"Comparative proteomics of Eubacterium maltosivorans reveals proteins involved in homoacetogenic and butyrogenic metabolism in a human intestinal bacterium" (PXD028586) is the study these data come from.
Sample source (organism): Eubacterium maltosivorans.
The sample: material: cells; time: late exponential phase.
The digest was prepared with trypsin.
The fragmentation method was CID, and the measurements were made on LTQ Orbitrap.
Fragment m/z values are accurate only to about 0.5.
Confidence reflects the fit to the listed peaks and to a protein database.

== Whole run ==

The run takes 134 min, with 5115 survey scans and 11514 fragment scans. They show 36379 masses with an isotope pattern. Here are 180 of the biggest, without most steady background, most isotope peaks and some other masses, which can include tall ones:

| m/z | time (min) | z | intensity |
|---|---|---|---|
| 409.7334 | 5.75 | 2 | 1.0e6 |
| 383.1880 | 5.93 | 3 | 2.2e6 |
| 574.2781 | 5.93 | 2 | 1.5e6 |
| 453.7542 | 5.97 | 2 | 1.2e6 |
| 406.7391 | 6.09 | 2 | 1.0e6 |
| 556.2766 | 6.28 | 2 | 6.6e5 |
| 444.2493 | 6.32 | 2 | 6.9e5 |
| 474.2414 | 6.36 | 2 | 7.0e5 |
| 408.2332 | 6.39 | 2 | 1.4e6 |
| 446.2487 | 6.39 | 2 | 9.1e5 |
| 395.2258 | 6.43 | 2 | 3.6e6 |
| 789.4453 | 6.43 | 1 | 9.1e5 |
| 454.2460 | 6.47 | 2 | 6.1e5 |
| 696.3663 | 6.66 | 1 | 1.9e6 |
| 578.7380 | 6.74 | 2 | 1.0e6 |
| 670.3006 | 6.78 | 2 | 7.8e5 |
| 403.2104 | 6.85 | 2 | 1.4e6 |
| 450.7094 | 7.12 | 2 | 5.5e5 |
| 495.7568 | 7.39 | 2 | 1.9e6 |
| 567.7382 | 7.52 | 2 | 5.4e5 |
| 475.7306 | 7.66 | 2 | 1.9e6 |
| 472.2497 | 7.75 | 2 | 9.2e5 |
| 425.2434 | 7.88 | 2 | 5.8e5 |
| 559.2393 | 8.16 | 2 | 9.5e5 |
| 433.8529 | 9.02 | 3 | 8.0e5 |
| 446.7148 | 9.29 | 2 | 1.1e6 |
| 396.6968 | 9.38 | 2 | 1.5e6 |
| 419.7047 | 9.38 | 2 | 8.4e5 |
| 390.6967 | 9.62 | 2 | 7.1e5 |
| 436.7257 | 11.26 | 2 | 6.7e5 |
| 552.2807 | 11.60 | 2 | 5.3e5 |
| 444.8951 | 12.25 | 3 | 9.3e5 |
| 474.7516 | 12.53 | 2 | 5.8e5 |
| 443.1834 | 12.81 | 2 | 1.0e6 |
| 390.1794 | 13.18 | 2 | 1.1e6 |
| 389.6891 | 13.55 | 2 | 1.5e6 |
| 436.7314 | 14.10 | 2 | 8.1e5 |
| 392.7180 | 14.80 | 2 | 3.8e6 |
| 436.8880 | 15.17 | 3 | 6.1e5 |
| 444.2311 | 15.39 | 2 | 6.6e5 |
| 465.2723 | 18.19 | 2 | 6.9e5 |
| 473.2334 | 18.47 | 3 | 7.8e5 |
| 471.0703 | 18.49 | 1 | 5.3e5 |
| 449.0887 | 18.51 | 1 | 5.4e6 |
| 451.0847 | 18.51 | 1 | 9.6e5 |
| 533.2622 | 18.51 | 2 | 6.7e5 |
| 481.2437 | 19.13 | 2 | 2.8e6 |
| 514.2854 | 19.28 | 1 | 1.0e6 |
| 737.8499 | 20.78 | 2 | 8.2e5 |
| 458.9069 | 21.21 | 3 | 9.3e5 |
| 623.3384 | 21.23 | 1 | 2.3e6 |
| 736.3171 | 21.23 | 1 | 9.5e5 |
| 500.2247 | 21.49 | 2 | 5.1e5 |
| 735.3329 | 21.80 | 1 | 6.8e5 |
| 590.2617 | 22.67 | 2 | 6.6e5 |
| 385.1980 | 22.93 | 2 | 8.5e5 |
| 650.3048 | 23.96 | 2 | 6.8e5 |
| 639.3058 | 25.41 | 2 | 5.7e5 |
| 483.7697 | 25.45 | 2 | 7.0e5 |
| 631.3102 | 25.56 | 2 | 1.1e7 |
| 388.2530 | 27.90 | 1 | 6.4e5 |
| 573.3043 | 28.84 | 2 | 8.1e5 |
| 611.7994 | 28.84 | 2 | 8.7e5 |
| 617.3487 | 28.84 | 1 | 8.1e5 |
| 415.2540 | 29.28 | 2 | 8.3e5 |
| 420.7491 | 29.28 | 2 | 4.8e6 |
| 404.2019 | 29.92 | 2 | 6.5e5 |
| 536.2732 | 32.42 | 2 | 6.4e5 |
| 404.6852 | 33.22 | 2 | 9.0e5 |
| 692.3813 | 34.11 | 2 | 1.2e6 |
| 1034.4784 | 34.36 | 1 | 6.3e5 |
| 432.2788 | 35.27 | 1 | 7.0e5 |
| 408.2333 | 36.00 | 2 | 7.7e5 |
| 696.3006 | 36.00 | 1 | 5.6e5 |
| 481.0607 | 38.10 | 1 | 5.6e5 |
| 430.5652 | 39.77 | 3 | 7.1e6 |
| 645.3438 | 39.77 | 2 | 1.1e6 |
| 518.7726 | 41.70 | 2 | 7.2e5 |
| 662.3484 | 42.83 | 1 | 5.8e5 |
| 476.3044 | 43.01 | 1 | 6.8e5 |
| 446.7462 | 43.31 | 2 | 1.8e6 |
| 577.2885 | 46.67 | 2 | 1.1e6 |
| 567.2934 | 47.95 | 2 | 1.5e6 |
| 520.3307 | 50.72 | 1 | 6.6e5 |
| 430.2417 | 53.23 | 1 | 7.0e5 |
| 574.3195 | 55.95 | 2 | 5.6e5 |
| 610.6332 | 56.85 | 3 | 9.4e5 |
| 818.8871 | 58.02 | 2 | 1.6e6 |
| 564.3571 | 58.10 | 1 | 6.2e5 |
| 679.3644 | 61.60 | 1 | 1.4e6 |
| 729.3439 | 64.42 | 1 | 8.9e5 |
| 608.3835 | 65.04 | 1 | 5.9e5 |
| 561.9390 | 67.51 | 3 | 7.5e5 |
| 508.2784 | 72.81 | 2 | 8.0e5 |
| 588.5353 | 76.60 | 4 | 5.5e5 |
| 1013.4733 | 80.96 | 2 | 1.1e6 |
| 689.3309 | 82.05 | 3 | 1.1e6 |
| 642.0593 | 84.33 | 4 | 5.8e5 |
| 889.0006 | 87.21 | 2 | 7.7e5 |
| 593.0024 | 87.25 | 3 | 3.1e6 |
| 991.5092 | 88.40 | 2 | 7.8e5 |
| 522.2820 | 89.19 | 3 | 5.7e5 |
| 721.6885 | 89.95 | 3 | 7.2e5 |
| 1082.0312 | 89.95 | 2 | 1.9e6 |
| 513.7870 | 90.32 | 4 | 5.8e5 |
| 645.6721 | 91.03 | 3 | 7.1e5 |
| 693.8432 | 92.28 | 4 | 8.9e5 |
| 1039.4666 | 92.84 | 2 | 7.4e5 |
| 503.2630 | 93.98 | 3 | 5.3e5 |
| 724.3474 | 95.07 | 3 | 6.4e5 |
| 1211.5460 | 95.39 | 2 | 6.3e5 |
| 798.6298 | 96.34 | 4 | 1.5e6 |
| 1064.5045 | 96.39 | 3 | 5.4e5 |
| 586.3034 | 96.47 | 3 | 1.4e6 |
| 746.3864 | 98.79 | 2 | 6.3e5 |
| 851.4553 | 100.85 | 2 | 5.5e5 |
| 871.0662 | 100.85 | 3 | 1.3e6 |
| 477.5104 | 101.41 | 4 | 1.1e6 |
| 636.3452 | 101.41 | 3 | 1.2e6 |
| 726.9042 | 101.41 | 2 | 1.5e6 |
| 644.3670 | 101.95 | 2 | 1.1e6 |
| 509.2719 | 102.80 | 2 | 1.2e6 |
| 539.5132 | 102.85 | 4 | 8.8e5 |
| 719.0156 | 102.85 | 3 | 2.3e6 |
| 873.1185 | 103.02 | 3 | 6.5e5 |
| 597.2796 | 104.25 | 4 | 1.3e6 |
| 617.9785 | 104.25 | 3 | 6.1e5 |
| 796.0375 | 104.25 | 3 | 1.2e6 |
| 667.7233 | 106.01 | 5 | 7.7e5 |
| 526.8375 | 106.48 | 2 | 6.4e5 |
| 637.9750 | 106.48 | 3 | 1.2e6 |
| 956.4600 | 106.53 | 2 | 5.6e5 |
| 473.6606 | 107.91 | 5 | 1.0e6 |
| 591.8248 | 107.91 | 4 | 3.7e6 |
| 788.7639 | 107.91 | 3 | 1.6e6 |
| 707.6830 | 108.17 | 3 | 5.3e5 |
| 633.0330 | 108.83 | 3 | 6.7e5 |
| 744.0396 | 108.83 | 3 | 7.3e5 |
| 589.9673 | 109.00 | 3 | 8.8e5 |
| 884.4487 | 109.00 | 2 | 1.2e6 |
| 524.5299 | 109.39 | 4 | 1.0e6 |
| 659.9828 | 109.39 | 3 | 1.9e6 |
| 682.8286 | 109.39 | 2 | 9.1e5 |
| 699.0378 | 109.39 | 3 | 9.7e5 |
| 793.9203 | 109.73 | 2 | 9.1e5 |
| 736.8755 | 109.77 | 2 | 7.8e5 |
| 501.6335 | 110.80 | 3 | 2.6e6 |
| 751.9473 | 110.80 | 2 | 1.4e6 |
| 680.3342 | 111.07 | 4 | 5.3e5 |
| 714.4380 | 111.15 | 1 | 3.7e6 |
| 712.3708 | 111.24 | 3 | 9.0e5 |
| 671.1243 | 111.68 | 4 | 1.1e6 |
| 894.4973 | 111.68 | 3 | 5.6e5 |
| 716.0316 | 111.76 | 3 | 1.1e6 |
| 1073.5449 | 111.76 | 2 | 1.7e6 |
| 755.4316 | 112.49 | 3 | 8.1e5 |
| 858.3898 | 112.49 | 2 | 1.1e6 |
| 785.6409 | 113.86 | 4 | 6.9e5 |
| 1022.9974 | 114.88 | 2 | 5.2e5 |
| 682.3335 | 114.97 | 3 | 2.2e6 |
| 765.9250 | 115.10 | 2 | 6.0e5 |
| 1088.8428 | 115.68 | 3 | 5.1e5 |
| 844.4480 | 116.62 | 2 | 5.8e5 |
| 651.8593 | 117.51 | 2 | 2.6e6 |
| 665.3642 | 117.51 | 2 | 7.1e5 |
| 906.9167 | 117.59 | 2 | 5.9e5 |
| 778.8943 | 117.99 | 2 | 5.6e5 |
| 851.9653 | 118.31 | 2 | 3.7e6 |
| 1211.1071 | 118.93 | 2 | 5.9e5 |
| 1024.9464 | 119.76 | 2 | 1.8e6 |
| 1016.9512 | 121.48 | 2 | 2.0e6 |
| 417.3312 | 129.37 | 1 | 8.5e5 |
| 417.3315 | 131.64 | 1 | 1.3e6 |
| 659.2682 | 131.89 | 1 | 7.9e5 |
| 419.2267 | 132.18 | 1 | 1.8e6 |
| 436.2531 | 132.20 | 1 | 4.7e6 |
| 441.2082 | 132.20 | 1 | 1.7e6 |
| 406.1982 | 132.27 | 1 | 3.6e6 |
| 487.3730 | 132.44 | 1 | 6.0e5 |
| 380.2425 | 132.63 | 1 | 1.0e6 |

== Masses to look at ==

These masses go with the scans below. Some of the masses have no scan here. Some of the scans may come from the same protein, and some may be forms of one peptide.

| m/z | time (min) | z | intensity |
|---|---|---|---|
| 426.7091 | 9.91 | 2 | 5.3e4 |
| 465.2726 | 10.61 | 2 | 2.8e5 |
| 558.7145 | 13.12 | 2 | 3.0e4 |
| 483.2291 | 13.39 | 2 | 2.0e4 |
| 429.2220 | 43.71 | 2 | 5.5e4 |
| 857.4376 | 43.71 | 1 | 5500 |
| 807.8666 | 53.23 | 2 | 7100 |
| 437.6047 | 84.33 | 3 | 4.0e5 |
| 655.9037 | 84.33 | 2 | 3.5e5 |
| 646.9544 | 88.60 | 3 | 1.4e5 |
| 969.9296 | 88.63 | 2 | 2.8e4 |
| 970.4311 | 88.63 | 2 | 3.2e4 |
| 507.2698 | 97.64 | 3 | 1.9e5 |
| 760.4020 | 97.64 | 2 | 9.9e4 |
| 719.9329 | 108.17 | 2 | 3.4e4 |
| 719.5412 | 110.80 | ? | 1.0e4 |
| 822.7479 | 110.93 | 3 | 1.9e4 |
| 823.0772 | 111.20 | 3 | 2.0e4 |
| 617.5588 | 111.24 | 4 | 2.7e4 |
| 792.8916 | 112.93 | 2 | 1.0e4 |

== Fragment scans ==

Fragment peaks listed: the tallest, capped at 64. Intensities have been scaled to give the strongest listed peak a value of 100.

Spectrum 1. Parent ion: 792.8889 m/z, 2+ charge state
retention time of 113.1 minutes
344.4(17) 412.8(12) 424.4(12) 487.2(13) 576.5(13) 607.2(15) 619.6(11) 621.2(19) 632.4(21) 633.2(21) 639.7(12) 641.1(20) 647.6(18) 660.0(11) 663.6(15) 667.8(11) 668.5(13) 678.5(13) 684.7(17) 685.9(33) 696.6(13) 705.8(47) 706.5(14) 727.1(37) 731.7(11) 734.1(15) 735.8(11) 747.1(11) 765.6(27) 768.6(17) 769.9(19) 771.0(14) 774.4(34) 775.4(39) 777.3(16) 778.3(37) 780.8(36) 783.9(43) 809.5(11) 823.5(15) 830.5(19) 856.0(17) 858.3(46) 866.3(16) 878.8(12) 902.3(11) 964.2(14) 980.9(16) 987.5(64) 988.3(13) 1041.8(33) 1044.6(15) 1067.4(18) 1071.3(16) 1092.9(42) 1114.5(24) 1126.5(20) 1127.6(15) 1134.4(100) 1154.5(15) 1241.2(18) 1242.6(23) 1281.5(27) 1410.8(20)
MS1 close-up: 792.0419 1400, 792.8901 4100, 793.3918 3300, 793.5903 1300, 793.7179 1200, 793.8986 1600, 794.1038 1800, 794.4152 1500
Leading candidate: LTEDSKAIEFFEGV - 99%
Fragment annotation:
- y6, 727.1
- y10, 1126.5
- y11 2+, 621.2
- y12 2+, 685.9
- b8, 858.3
- b9, 987.5
- b10, 1134.4
- b11, 1281.5
- b12 2+, 705.8
- p-H2O 2+, 783.9
- b9 M+1, 988.3
- y10 M+1, 1127.6

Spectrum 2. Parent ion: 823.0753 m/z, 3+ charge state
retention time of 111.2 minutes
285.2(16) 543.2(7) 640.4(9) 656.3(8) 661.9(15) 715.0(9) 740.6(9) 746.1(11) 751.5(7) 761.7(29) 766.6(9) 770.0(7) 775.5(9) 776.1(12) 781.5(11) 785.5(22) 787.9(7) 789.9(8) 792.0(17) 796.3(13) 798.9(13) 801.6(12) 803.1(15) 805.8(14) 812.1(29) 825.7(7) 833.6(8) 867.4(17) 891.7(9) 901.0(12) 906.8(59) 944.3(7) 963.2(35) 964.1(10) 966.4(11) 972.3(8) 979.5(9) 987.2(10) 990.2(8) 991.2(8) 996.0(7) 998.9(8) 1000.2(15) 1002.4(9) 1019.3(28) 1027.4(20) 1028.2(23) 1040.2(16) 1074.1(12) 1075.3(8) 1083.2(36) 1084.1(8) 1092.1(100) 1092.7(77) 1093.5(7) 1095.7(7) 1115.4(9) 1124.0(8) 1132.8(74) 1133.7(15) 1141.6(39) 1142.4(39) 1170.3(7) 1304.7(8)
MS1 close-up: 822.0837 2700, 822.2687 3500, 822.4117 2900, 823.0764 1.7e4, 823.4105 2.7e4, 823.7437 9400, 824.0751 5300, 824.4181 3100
Leading candidate: NAVEEIFDVKVEKVATMNMN(deam)GK - 85%; else NAVEEIFDVKVEKVATMN(deam)MNGK - 10%
Same sequence; the site is what is uncertain.
Fragment annotation (best match):
- y7, 796.3
- y8, 867.4
- y9, 966.4
- y12 2+, 661.9
- y16 2+, 906.8
- y17 2+, 963.2
- y18 2+, 1027.4
- y19 2+, 1092.1
- y20 2+, 1141.6
- y20 3+, 761.7
- b3, 285.2
- b5, 543.2
- b6, 656.3
- b13 2+, 751.5
- b19 2+, 1075.3
- b20 2+, 1132.8
- y12-H2O, 1304.7
- y14-H2O 2+, 766.6
- y19-H2O 2+, 1083.2
- b14-H2O 2+, 792.0
- y14 2+ or a7, 775.5

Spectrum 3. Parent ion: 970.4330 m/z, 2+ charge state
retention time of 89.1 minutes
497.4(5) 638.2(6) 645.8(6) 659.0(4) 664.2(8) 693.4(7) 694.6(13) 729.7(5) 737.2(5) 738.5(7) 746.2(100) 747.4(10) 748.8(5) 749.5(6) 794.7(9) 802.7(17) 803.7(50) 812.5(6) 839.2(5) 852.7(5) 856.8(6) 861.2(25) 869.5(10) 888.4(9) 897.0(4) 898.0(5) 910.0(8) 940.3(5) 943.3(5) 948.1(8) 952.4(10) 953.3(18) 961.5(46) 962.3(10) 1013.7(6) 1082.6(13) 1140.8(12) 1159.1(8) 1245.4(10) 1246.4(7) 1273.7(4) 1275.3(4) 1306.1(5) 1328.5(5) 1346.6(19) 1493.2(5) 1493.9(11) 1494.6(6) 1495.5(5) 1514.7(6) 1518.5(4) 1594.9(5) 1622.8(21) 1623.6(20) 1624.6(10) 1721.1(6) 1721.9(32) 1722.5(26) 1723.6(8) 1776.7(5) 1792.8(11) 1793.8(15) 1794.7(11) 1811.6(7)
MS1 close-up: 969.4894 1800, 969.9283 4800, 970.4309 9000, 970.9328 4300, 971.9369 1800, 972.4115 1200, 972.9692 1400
Leading candidate: SMDDSEFNRYTFEVAK at M+1 - 98%
Fragment annotation:
- y6, 694.6
- y8, 1013.7
- y10 2+, 638.2
- y12 2+, 746.2
- y13 2+, 803.7
- y14 2+, 861.2
- b7, 812.5
- b9, 1082.6
- b10, 1245.4
- b11, 1346.6
- b12, 1493.9
- b13, 1622.8
- b14, 1721.9
- b15, 1792.8
- b11-H2O, 1328.5
- y13-H2O 2+ or b7-H2O, 794.7
- b10 M+1, 1246.4
- b15 M+1, 1793.8

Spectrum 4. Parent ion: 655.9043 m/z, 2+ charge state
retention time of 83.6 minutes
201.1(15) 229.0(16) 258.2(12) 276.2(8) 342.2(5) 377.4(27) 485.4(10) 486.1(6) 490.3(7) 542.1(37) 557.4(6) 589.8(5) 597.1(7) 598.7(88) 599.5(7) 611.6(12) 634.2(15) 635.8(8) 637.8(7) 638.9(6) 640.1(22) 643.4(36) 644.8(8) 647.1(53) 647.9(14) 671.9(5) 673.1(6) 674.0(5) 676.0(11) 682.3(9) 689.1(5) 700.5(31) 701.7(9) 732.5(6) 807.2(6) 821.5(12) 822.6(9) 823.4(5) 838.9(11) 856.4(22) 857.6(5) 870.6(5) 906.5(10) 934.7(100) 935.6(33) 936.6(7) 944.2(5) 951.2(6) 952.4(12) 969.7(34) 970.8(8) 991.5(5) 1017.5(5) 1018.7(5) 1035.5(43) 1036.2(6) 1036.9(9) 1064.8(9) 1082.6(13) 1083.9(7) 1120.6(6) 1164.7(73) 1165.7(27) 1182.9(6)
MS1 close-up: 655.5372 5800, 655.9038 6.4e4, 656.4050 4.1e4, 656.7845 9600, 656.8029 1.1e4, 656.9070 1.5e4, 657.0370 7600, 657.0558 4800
Leading candidate: DIIIRPLITEK - 99%
Fragment annotation:
- y2, 276.2
- y3, 377.4
- y4, 490.3
- y6, 700.5
- y7, 856.4
- y8, 969.7
- y8 2+, 485.4
- y9, 1082.6
- y9 2+, 542.1
- y10 2+, 598.7
- b2, 229.0
- b3, 342.2
- b5, 611.6
- b7, 821.5
- b8, 934.7
- b9, 1035.5
- b10, 1164.7
- y2-H2O, 258.2
- y9-H2O, 1064.8
- a2, 201.1
- p-H2O 2+, 647.1
- y6 M+1, 701.7
- b8 M+1, 935.6
- y8 M+1, 970.8
- b10 M+1, 1165.7

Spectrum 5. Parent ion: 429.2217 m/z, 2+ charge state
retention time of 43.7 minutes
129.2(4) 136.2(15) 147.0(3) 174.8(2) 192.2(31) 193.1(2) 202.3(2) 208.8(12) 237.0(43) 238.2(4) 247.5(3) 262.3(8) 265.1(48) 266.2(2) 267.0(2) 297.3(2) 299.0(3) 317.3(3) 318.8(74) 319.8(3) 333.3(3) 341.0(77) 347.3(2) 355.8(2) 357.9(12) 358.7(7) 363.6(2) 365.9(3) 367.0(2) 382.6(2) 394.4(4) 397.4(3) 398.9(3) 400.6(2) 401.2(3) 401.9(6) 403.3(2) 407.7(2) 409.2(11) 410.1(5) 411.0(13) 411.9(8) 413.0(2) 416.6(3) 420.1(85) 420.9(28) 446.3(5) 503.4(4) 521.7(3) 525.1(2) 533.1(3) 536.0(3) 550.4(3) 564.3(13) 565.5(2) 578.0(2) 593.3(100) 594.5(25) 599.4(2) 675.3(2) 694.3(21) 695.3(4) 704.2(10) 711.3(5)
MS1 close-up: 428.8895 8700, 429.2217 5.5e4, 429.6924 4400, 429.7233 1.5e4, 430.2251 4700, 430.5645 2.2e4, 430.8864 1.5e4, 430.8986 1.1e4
Leading candidate: YTFEVAK - 95%
Fragment annotation:
- y3, 317.3
- y4, 446.3
- y5, 593.3
- y6, 694.3
- b2, 265.1
- b6, 711.3
- a2, 237.0
- p-H2O 2+, 420.1
- y5 M+1, 594.5
- y6 M+1, 695.3

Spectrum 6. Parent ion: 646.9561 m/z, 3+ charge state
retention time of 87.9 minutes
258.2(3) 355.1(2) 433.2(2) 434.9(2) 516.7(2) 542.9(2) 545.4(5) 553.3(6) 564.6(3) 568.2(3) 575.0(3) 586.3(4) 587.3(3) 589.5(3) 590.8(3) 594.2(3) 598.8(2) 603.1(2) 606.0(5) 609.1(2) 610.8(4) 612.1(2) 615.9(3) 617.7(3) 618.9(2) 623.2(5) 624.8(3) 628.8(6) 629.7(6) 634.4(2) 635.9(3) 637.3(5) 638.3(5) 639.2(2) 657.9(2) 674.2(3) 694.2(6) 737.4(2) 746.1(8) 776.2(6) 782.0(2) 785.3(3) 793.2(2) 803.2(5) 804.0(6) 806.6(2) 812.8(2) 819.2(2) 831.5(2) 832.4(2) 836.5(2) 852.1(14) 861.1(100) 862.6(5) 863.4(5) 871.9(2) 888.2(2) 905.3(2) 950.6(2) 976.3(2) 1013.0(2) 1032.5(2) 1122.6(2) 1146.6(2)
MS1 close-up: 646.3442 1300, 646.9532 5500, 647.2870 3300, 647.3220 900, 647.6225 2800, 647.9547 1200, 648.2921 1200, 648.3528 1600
Leading candidate: SMDDSEFNRYTFEVAK - 90%
Fragment annotation:
- y9 2+, 564.6
- y12 2+, 746.1
- y14 2+, 861.1
- y14-H2O 2+, 852.1

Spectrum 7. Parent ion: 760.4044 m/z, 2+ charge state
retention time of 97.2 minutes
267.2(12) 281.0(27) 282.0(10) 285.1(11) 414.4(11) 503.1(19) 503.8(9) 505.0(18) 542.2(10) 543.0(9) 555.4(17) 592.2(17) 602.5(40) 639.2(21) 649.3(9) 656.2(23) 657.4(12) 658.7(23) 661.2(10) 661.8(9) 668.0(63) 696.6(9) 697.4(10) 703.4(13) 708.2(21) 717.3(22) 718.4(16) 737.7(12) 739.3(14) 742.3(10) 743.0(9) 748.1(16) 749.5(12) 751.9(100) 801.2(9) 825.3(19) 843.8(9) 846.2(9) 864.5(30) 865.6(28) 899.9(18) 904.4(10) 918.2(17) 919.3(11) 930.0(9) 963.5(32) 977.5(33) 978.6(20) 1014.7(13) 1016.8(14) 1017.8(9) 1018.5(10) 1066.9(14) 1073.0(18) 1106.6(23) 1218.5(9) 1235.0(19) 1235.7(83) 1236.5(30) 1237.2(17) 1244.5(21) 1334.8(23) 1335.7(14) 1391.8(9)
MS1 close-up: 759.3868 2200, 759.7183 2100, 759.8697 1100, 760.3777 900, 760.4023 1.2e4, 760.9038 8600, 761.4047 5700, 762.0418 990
Against scan 2, the neutral mass is about 947.41 Da lighter. Shared peaks include that scan's b3 and b6. Shifted by that mass, divided by the ion's charge: that scan's y20 2+ to 668.0 (y11 2+ here).
Leading candidate: NAVEEIFDVKVEK - 99%
Fragment annotation:
- y4, 503.1
- y5, 602.5
- y6, 717.3
- y7, 864.5
- y8, 977.5
- y9, 1106.6
- y10, 1235.7
- y11, 1334.8
- y11 2+, 668.0
- y12 2+, 703.4
- b3, 285.1
- b4, 414.4
- b6, 656.2
- b11, 1244.5
- b3-H2O, 267.2
- b6-NH3, 639.2
- y8 M+1, 978.6
- y10 M+1, 1236.5
- y11 M+1, 1335.7

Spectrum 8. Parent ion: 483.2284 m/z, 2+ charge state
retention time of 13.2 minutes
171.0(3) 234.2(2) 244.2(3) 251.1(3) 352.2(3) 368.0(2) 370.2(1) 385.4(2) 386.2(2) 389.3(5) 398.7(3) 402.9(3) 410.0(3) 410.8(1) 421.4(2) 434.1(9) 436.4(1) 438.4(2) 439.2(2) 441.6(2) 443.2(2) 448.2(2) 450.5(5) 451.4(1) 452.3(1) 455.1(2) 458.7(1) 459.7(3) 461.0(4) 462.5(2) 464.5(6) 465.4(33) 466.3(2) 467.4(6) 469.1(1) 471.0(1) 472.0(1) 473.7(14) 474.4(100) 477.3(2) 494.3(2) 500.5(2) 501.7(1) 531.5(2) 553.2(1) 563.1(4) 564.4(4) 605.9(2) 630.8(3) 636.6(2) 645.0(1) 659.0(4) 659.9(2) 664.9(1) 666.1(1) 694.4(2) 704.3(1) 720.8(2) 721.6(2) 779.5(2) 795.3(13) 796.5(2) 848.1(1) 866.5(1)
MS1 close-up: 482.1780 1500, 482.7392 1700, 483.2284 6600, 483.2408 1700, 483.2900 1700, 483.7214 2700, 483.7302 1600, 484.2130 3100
Leading candidate: VATMNMNGK - 30%
Fragment annotation:
- y5, 563.1
- y7, 795.3
- y8 2+, 434.1
- b2, 171.0
- b4, 402.9
- a3, 244.2
- p-H2O 2+, 474.4
- y7 M+1, 796.5

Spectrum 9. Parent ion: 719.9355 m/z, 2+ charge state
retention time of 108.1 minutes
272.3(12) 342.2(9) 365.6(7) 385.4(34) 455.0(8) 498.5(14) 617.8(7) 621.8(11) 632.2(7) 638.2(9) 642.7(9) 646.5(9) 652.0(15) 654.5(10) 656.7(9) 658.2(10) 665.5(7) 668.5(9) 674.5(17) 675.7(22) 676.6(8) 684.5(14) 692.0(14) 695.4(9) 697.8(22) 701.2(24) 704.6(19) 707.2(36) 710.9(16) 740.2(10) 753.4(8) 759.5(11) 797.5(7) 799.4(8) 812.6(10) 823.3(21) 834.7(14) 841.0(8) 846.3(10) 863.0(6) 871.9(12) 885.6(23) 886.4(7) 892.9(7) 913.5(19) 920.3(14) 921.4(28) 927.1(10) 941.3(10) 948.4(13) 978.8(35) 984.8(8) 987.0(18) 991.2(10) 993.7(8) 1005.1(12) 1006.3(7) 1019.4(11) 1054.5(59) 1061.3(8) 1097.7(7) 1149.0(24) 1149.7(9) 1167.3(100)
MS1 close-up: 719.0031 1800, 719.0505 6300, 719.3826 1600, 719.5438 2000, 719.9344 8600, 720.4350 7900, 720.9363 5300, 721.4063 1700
Leading candidate: ILDIATGTGVLIPR - 99%
Fragment annotation:
- y2, 272.3
- y3, 385.4
- y4, 498.5
- y6, 654.5
- y8, 812.6
- y9, 913.5
- y10, 984.8
- y11, 1097.7
- b3, 342.2
- b7, 684.5
- p-H2O 2+, 710.9

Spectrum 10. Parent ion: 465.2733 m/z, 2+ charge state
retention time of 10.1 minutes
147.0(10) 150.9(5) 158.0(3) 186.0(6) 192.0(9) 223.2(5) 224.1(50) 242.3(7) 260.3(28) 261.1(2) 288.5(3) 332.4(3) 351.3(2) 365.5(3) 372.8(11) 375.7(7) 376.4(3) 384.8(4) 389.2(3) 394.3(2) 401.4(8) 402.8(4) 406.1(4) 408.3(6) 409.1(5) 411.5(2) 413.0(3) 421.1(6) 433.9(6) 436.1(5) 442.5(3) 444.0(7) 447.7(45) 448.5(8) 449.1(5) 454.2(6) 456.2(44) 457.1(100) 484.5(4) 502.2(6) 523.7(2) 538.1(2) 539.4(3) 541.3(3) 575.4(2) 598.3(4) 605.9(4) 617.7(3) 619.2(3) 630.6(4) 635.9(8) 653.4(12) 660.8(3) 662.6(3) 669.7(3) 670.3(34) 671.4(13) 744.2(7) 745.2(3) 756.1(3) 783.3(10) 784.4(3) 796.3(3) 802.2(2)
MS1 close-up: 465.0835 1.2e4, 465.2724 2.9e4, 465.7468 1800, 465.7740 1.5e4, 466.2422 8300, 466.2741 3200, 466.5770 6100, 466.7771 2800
Leading candidate: NANKIEIK - 99%
Fragment annotation:
- y1, 147.0
- y2, 260.3
- y3, 389.2
- y4, 502.2
- y6 2+, 372.8
- b2, 186.0
- b5, 541.3
- b6, 670.3
- b7, 783.3
- b6-NH3, 653.4
- a2, 158.0
- p-H2O 2+, 456.2
- p-NH3 2+, 457.1
- b6 M+1, 671.4
- b7 M+1, 784.4

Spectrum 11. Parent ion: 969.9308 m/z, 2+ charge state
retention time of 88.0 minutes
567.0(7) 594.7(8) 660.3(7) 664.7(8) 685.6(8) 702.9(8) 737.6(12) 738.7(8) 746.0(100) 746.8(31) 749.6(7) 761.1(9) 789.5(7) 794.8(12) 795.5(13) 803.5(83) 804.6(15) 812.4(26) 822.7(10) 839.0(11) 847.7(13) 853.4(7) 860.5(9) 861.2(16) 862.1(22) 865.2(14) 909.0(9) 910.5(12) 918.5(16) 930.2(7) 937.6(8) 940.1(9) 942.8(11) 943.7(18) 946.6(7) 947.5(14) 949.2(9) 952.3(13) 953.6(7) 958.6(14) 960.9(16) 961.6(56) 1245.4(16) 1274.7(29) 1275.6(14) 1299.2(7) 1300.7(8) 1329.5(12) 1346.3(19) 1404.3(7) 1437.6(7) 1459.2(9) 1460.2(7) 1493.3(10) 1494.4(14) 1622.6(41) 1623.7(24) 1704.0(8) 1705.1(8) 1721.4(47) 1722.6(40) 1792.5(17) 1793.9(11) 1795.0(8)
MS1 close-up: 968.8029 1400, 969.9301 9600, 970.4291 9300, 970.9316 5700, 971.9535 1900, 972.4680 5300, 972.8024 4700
Leading candidate: SMDDSEFNRYTFEVAK - 99%
Fragment annotation:
- y10, 1274.7
- y12 2+, 746.0
- y13 2+, 803.5
- b7, 812.4
- b10, 1245.4
- b11, 1346.3
- b13, 1622.6
- b14, 1721.4
- b15, 1792.5
- b11-NH3, 1329.5
- p-H2O 2+, 960.9
- y10 M+1, 1275.6
- b13 M+1, 1623.7
- b14 M+1, 1722.6

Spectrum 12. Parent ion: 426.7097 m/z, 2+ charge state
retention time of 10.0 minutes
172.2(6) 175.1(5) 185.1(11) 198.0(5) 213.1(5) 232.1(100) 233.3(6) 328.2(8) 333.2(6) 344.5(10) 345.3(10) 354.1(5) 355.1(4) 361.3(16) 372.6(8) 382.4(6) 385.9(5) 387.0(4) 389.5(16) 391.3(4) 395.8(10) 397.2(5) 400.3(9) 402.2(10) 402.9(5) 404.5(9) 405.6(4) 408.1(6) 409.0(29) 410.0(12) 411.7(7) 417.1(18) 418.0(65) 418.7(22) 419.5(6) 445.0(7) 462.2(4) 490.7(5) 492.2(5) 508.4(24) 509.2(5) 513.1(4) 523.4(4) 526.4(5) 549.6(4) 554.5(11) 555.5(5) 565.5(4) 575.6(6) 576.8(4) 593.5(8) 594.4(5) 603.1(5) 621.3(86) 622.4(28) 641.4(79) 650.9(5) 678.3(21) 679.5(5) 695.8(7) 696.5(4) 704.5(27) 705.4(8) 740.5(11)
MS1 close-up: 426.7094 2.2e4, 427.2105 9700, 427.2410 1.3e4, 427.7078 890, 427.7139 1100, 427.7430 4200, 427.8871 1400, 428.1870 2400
Leading candidate: MGRFEGR - 45%
Fragment annotation:
- y1, 175.1
- y2, 232.1
- y3, 361.3
- y4, 508.4
- b3, 345.3
- b4, 492.2
- b5, 621.3
- b6, 678.3
- y6-NH3, 704.5
- b3-NH3, 328.2
- p-H2O 2+, 418.0
- b5 M+1, 622.4
- y6-NH3 M+1, 705.4

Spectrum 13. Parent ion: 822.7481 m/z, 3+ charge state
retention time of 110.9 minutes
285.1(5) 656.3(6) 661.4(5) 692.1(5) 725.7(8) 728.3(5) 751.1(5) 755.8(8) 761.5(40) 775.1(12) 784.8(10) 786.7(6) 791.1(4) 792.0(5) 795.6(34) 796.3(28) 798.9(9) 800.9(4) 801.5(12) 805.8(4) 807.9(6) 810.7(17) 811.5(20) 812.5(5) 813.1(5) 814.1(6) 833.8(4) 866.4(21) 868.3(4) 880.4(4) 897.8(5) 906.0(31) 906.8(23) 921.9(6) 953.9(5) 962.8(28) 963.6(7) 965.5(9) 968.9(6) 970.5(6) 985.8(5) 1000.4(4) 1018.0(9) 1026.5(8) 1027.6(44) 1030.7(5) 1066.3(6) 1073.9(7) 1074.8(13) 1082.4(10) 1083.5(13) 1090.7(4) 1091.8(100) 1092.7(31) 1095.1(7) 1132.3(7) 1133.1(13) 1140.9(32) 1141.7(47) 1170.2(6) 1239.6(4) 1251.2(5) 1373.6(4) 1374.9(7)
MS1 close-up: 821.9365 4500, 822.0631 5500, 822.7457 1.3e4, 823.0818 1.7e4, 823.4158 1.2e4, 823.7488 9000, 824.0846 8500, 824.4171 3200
Against scan 2, this peptide measures about 0.98 Da lighter. Recurring here: scan 2's b3, b6, y12 2+, y17 2+, y19 2+ and y20 3+.
Leading candidate: NAVEEIFDVKVEKVATMNMNGK - 99%
Fragment annotation:
- y7, 795.6
- y8, 866.4
- y9, 965.5
- y12 2+, 661.4
- y13 2+, 725.7
- y14 2+, 775.1
- y16 2+, 906.0
- y17 2+, 962.8
- y19 2+, 1091.8
- y20 2+, 1140.9
- y20 3+, 761.5
- y21 3+, 784.8
- b3, 285.1
- b6, 656.3
- b12, 1373.6

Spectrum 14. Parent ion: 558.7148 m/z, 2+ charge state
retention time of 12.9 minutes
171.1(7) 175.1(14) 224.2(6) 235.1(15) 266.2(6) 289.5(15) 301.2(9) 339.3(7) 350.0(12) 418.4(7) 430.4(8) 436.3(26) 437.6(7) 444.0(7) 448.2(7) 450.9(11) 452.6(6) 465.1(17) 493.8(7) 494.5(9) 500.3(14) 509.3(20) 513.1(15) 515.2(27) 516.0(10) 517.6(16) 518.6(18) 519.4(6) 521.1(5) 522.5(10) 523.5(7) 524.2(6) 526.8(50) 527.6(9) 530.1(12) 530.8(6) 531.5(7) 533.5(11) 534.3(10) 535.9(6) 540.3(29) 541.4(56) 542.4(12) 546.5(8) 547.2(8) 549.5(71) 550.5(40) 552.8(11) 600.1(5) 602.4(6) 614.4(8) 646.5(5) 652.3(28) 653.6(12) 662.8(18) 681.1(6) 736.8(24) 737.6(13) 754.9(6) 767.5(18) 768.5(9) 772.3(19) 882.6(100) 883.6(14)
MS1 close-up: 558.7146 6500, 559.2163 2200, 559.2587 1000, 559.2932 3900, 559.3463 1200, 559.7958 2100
Leading candidate: SM(ox)DDSEFNR - 99%
Fragment annotation:
- y1, 175.1
- y3, 436.3
- y5, 652.3
- y6, 767.5
- y7, 882.6
- b2, 235.1
- b3, 350.0
- b4, 465.1
- b6, 681.1
- a5, 524.2
- p-H2O 2+, 549.5
- y6 M+1, 768.5
- y7 M+1, 883.6

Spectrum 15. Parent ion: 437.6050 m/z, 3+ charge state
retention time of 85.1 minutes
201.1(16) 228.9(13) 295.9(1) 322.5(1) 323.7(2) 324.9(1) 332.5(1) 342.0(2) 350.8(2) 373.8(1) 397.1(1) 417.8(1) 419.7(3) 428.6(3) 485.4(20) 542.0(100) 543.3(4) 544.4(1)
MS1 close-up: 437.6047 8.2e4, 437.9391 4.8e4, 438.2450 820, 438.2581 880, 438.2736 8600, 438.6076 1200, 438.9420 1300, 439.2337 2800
Leading candidate: DIIIRPLITEK - 90%
Fragment annotation:
- y7 2+, 428.6
- y8 2+, 485.4
- y9 2+, 542.0
- y7-H2O 2+, 419.7
- a2, 201.1

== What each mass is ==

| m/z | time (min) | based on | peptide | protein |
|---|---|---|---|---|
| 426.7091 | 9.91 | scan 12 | MGRFEGR (only a guess) | rplW, if the peptide is right |
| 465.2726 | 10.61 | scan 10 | NANKIEIK | rplW |
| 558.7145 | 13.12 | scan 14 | SM(ox)DDSEFNR | rplW |
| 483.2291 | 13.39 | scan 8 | VATMNMNGK (only a guess) | rplW, if the peptide is right |
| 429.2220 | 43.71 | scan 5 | YTFEVAK | rplW |
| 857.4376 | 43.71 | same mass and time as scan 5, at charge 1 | YTFEVAK | rplW |
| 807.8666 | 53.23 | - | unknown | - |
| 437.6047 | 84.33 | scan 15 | DIIIRPLITEK | rplW |
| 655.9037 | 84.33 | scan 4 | DIIIRPLITEK | rplW |
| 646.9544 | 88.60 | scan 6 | SMDDSEFNRYTFEVAK | rplW |
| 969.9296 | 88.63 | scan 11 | SMDDSEFNRYTFEVAK | rplW |
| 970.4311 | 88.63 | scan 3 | SMDDSEFNRYTFEVAK at M+1 | rplW |
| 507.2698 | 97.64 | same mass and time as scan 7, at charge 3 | NAVEEIFDVKVEK | rplW |
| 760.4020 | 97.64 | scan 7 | NAVEEIFDVKVEK | rplW |
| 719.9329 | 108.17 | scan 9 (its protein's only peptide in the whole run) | ILDIATGTGVLIPR | Class I SAM-dependent methyltransferase (A0A4V1GM59) (rests on one peptide) |
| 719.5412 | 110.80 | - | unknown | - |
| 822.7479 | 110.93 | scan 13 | NAVEEIFDVKVEKVATMNMNGK | rplW |
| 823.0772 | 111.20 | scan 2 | NAVEEIFDVKVEKVATMNMN(deam)GK (site uncertain) | rplW |
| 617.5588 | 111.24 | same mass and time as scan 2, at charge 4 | NAVEEIFDVKVEKVATMNMN(deam)GK (site uncertain) | rplW |
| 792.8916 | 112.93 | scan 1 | LTEDSKAIEFFEGV | rplW |

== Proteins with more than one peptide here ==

- Scans 1, 2, 3, 4, 5, 6, 7, 10, 11, 13, 14 and 15: 8 peptides of Large ribosomal subunit protein uL23 (rplW, A0A4P9C8C2). These scans cover residues 6-62 and 83-96 of its 96 residues. Scans 8 and 12 may belong here too.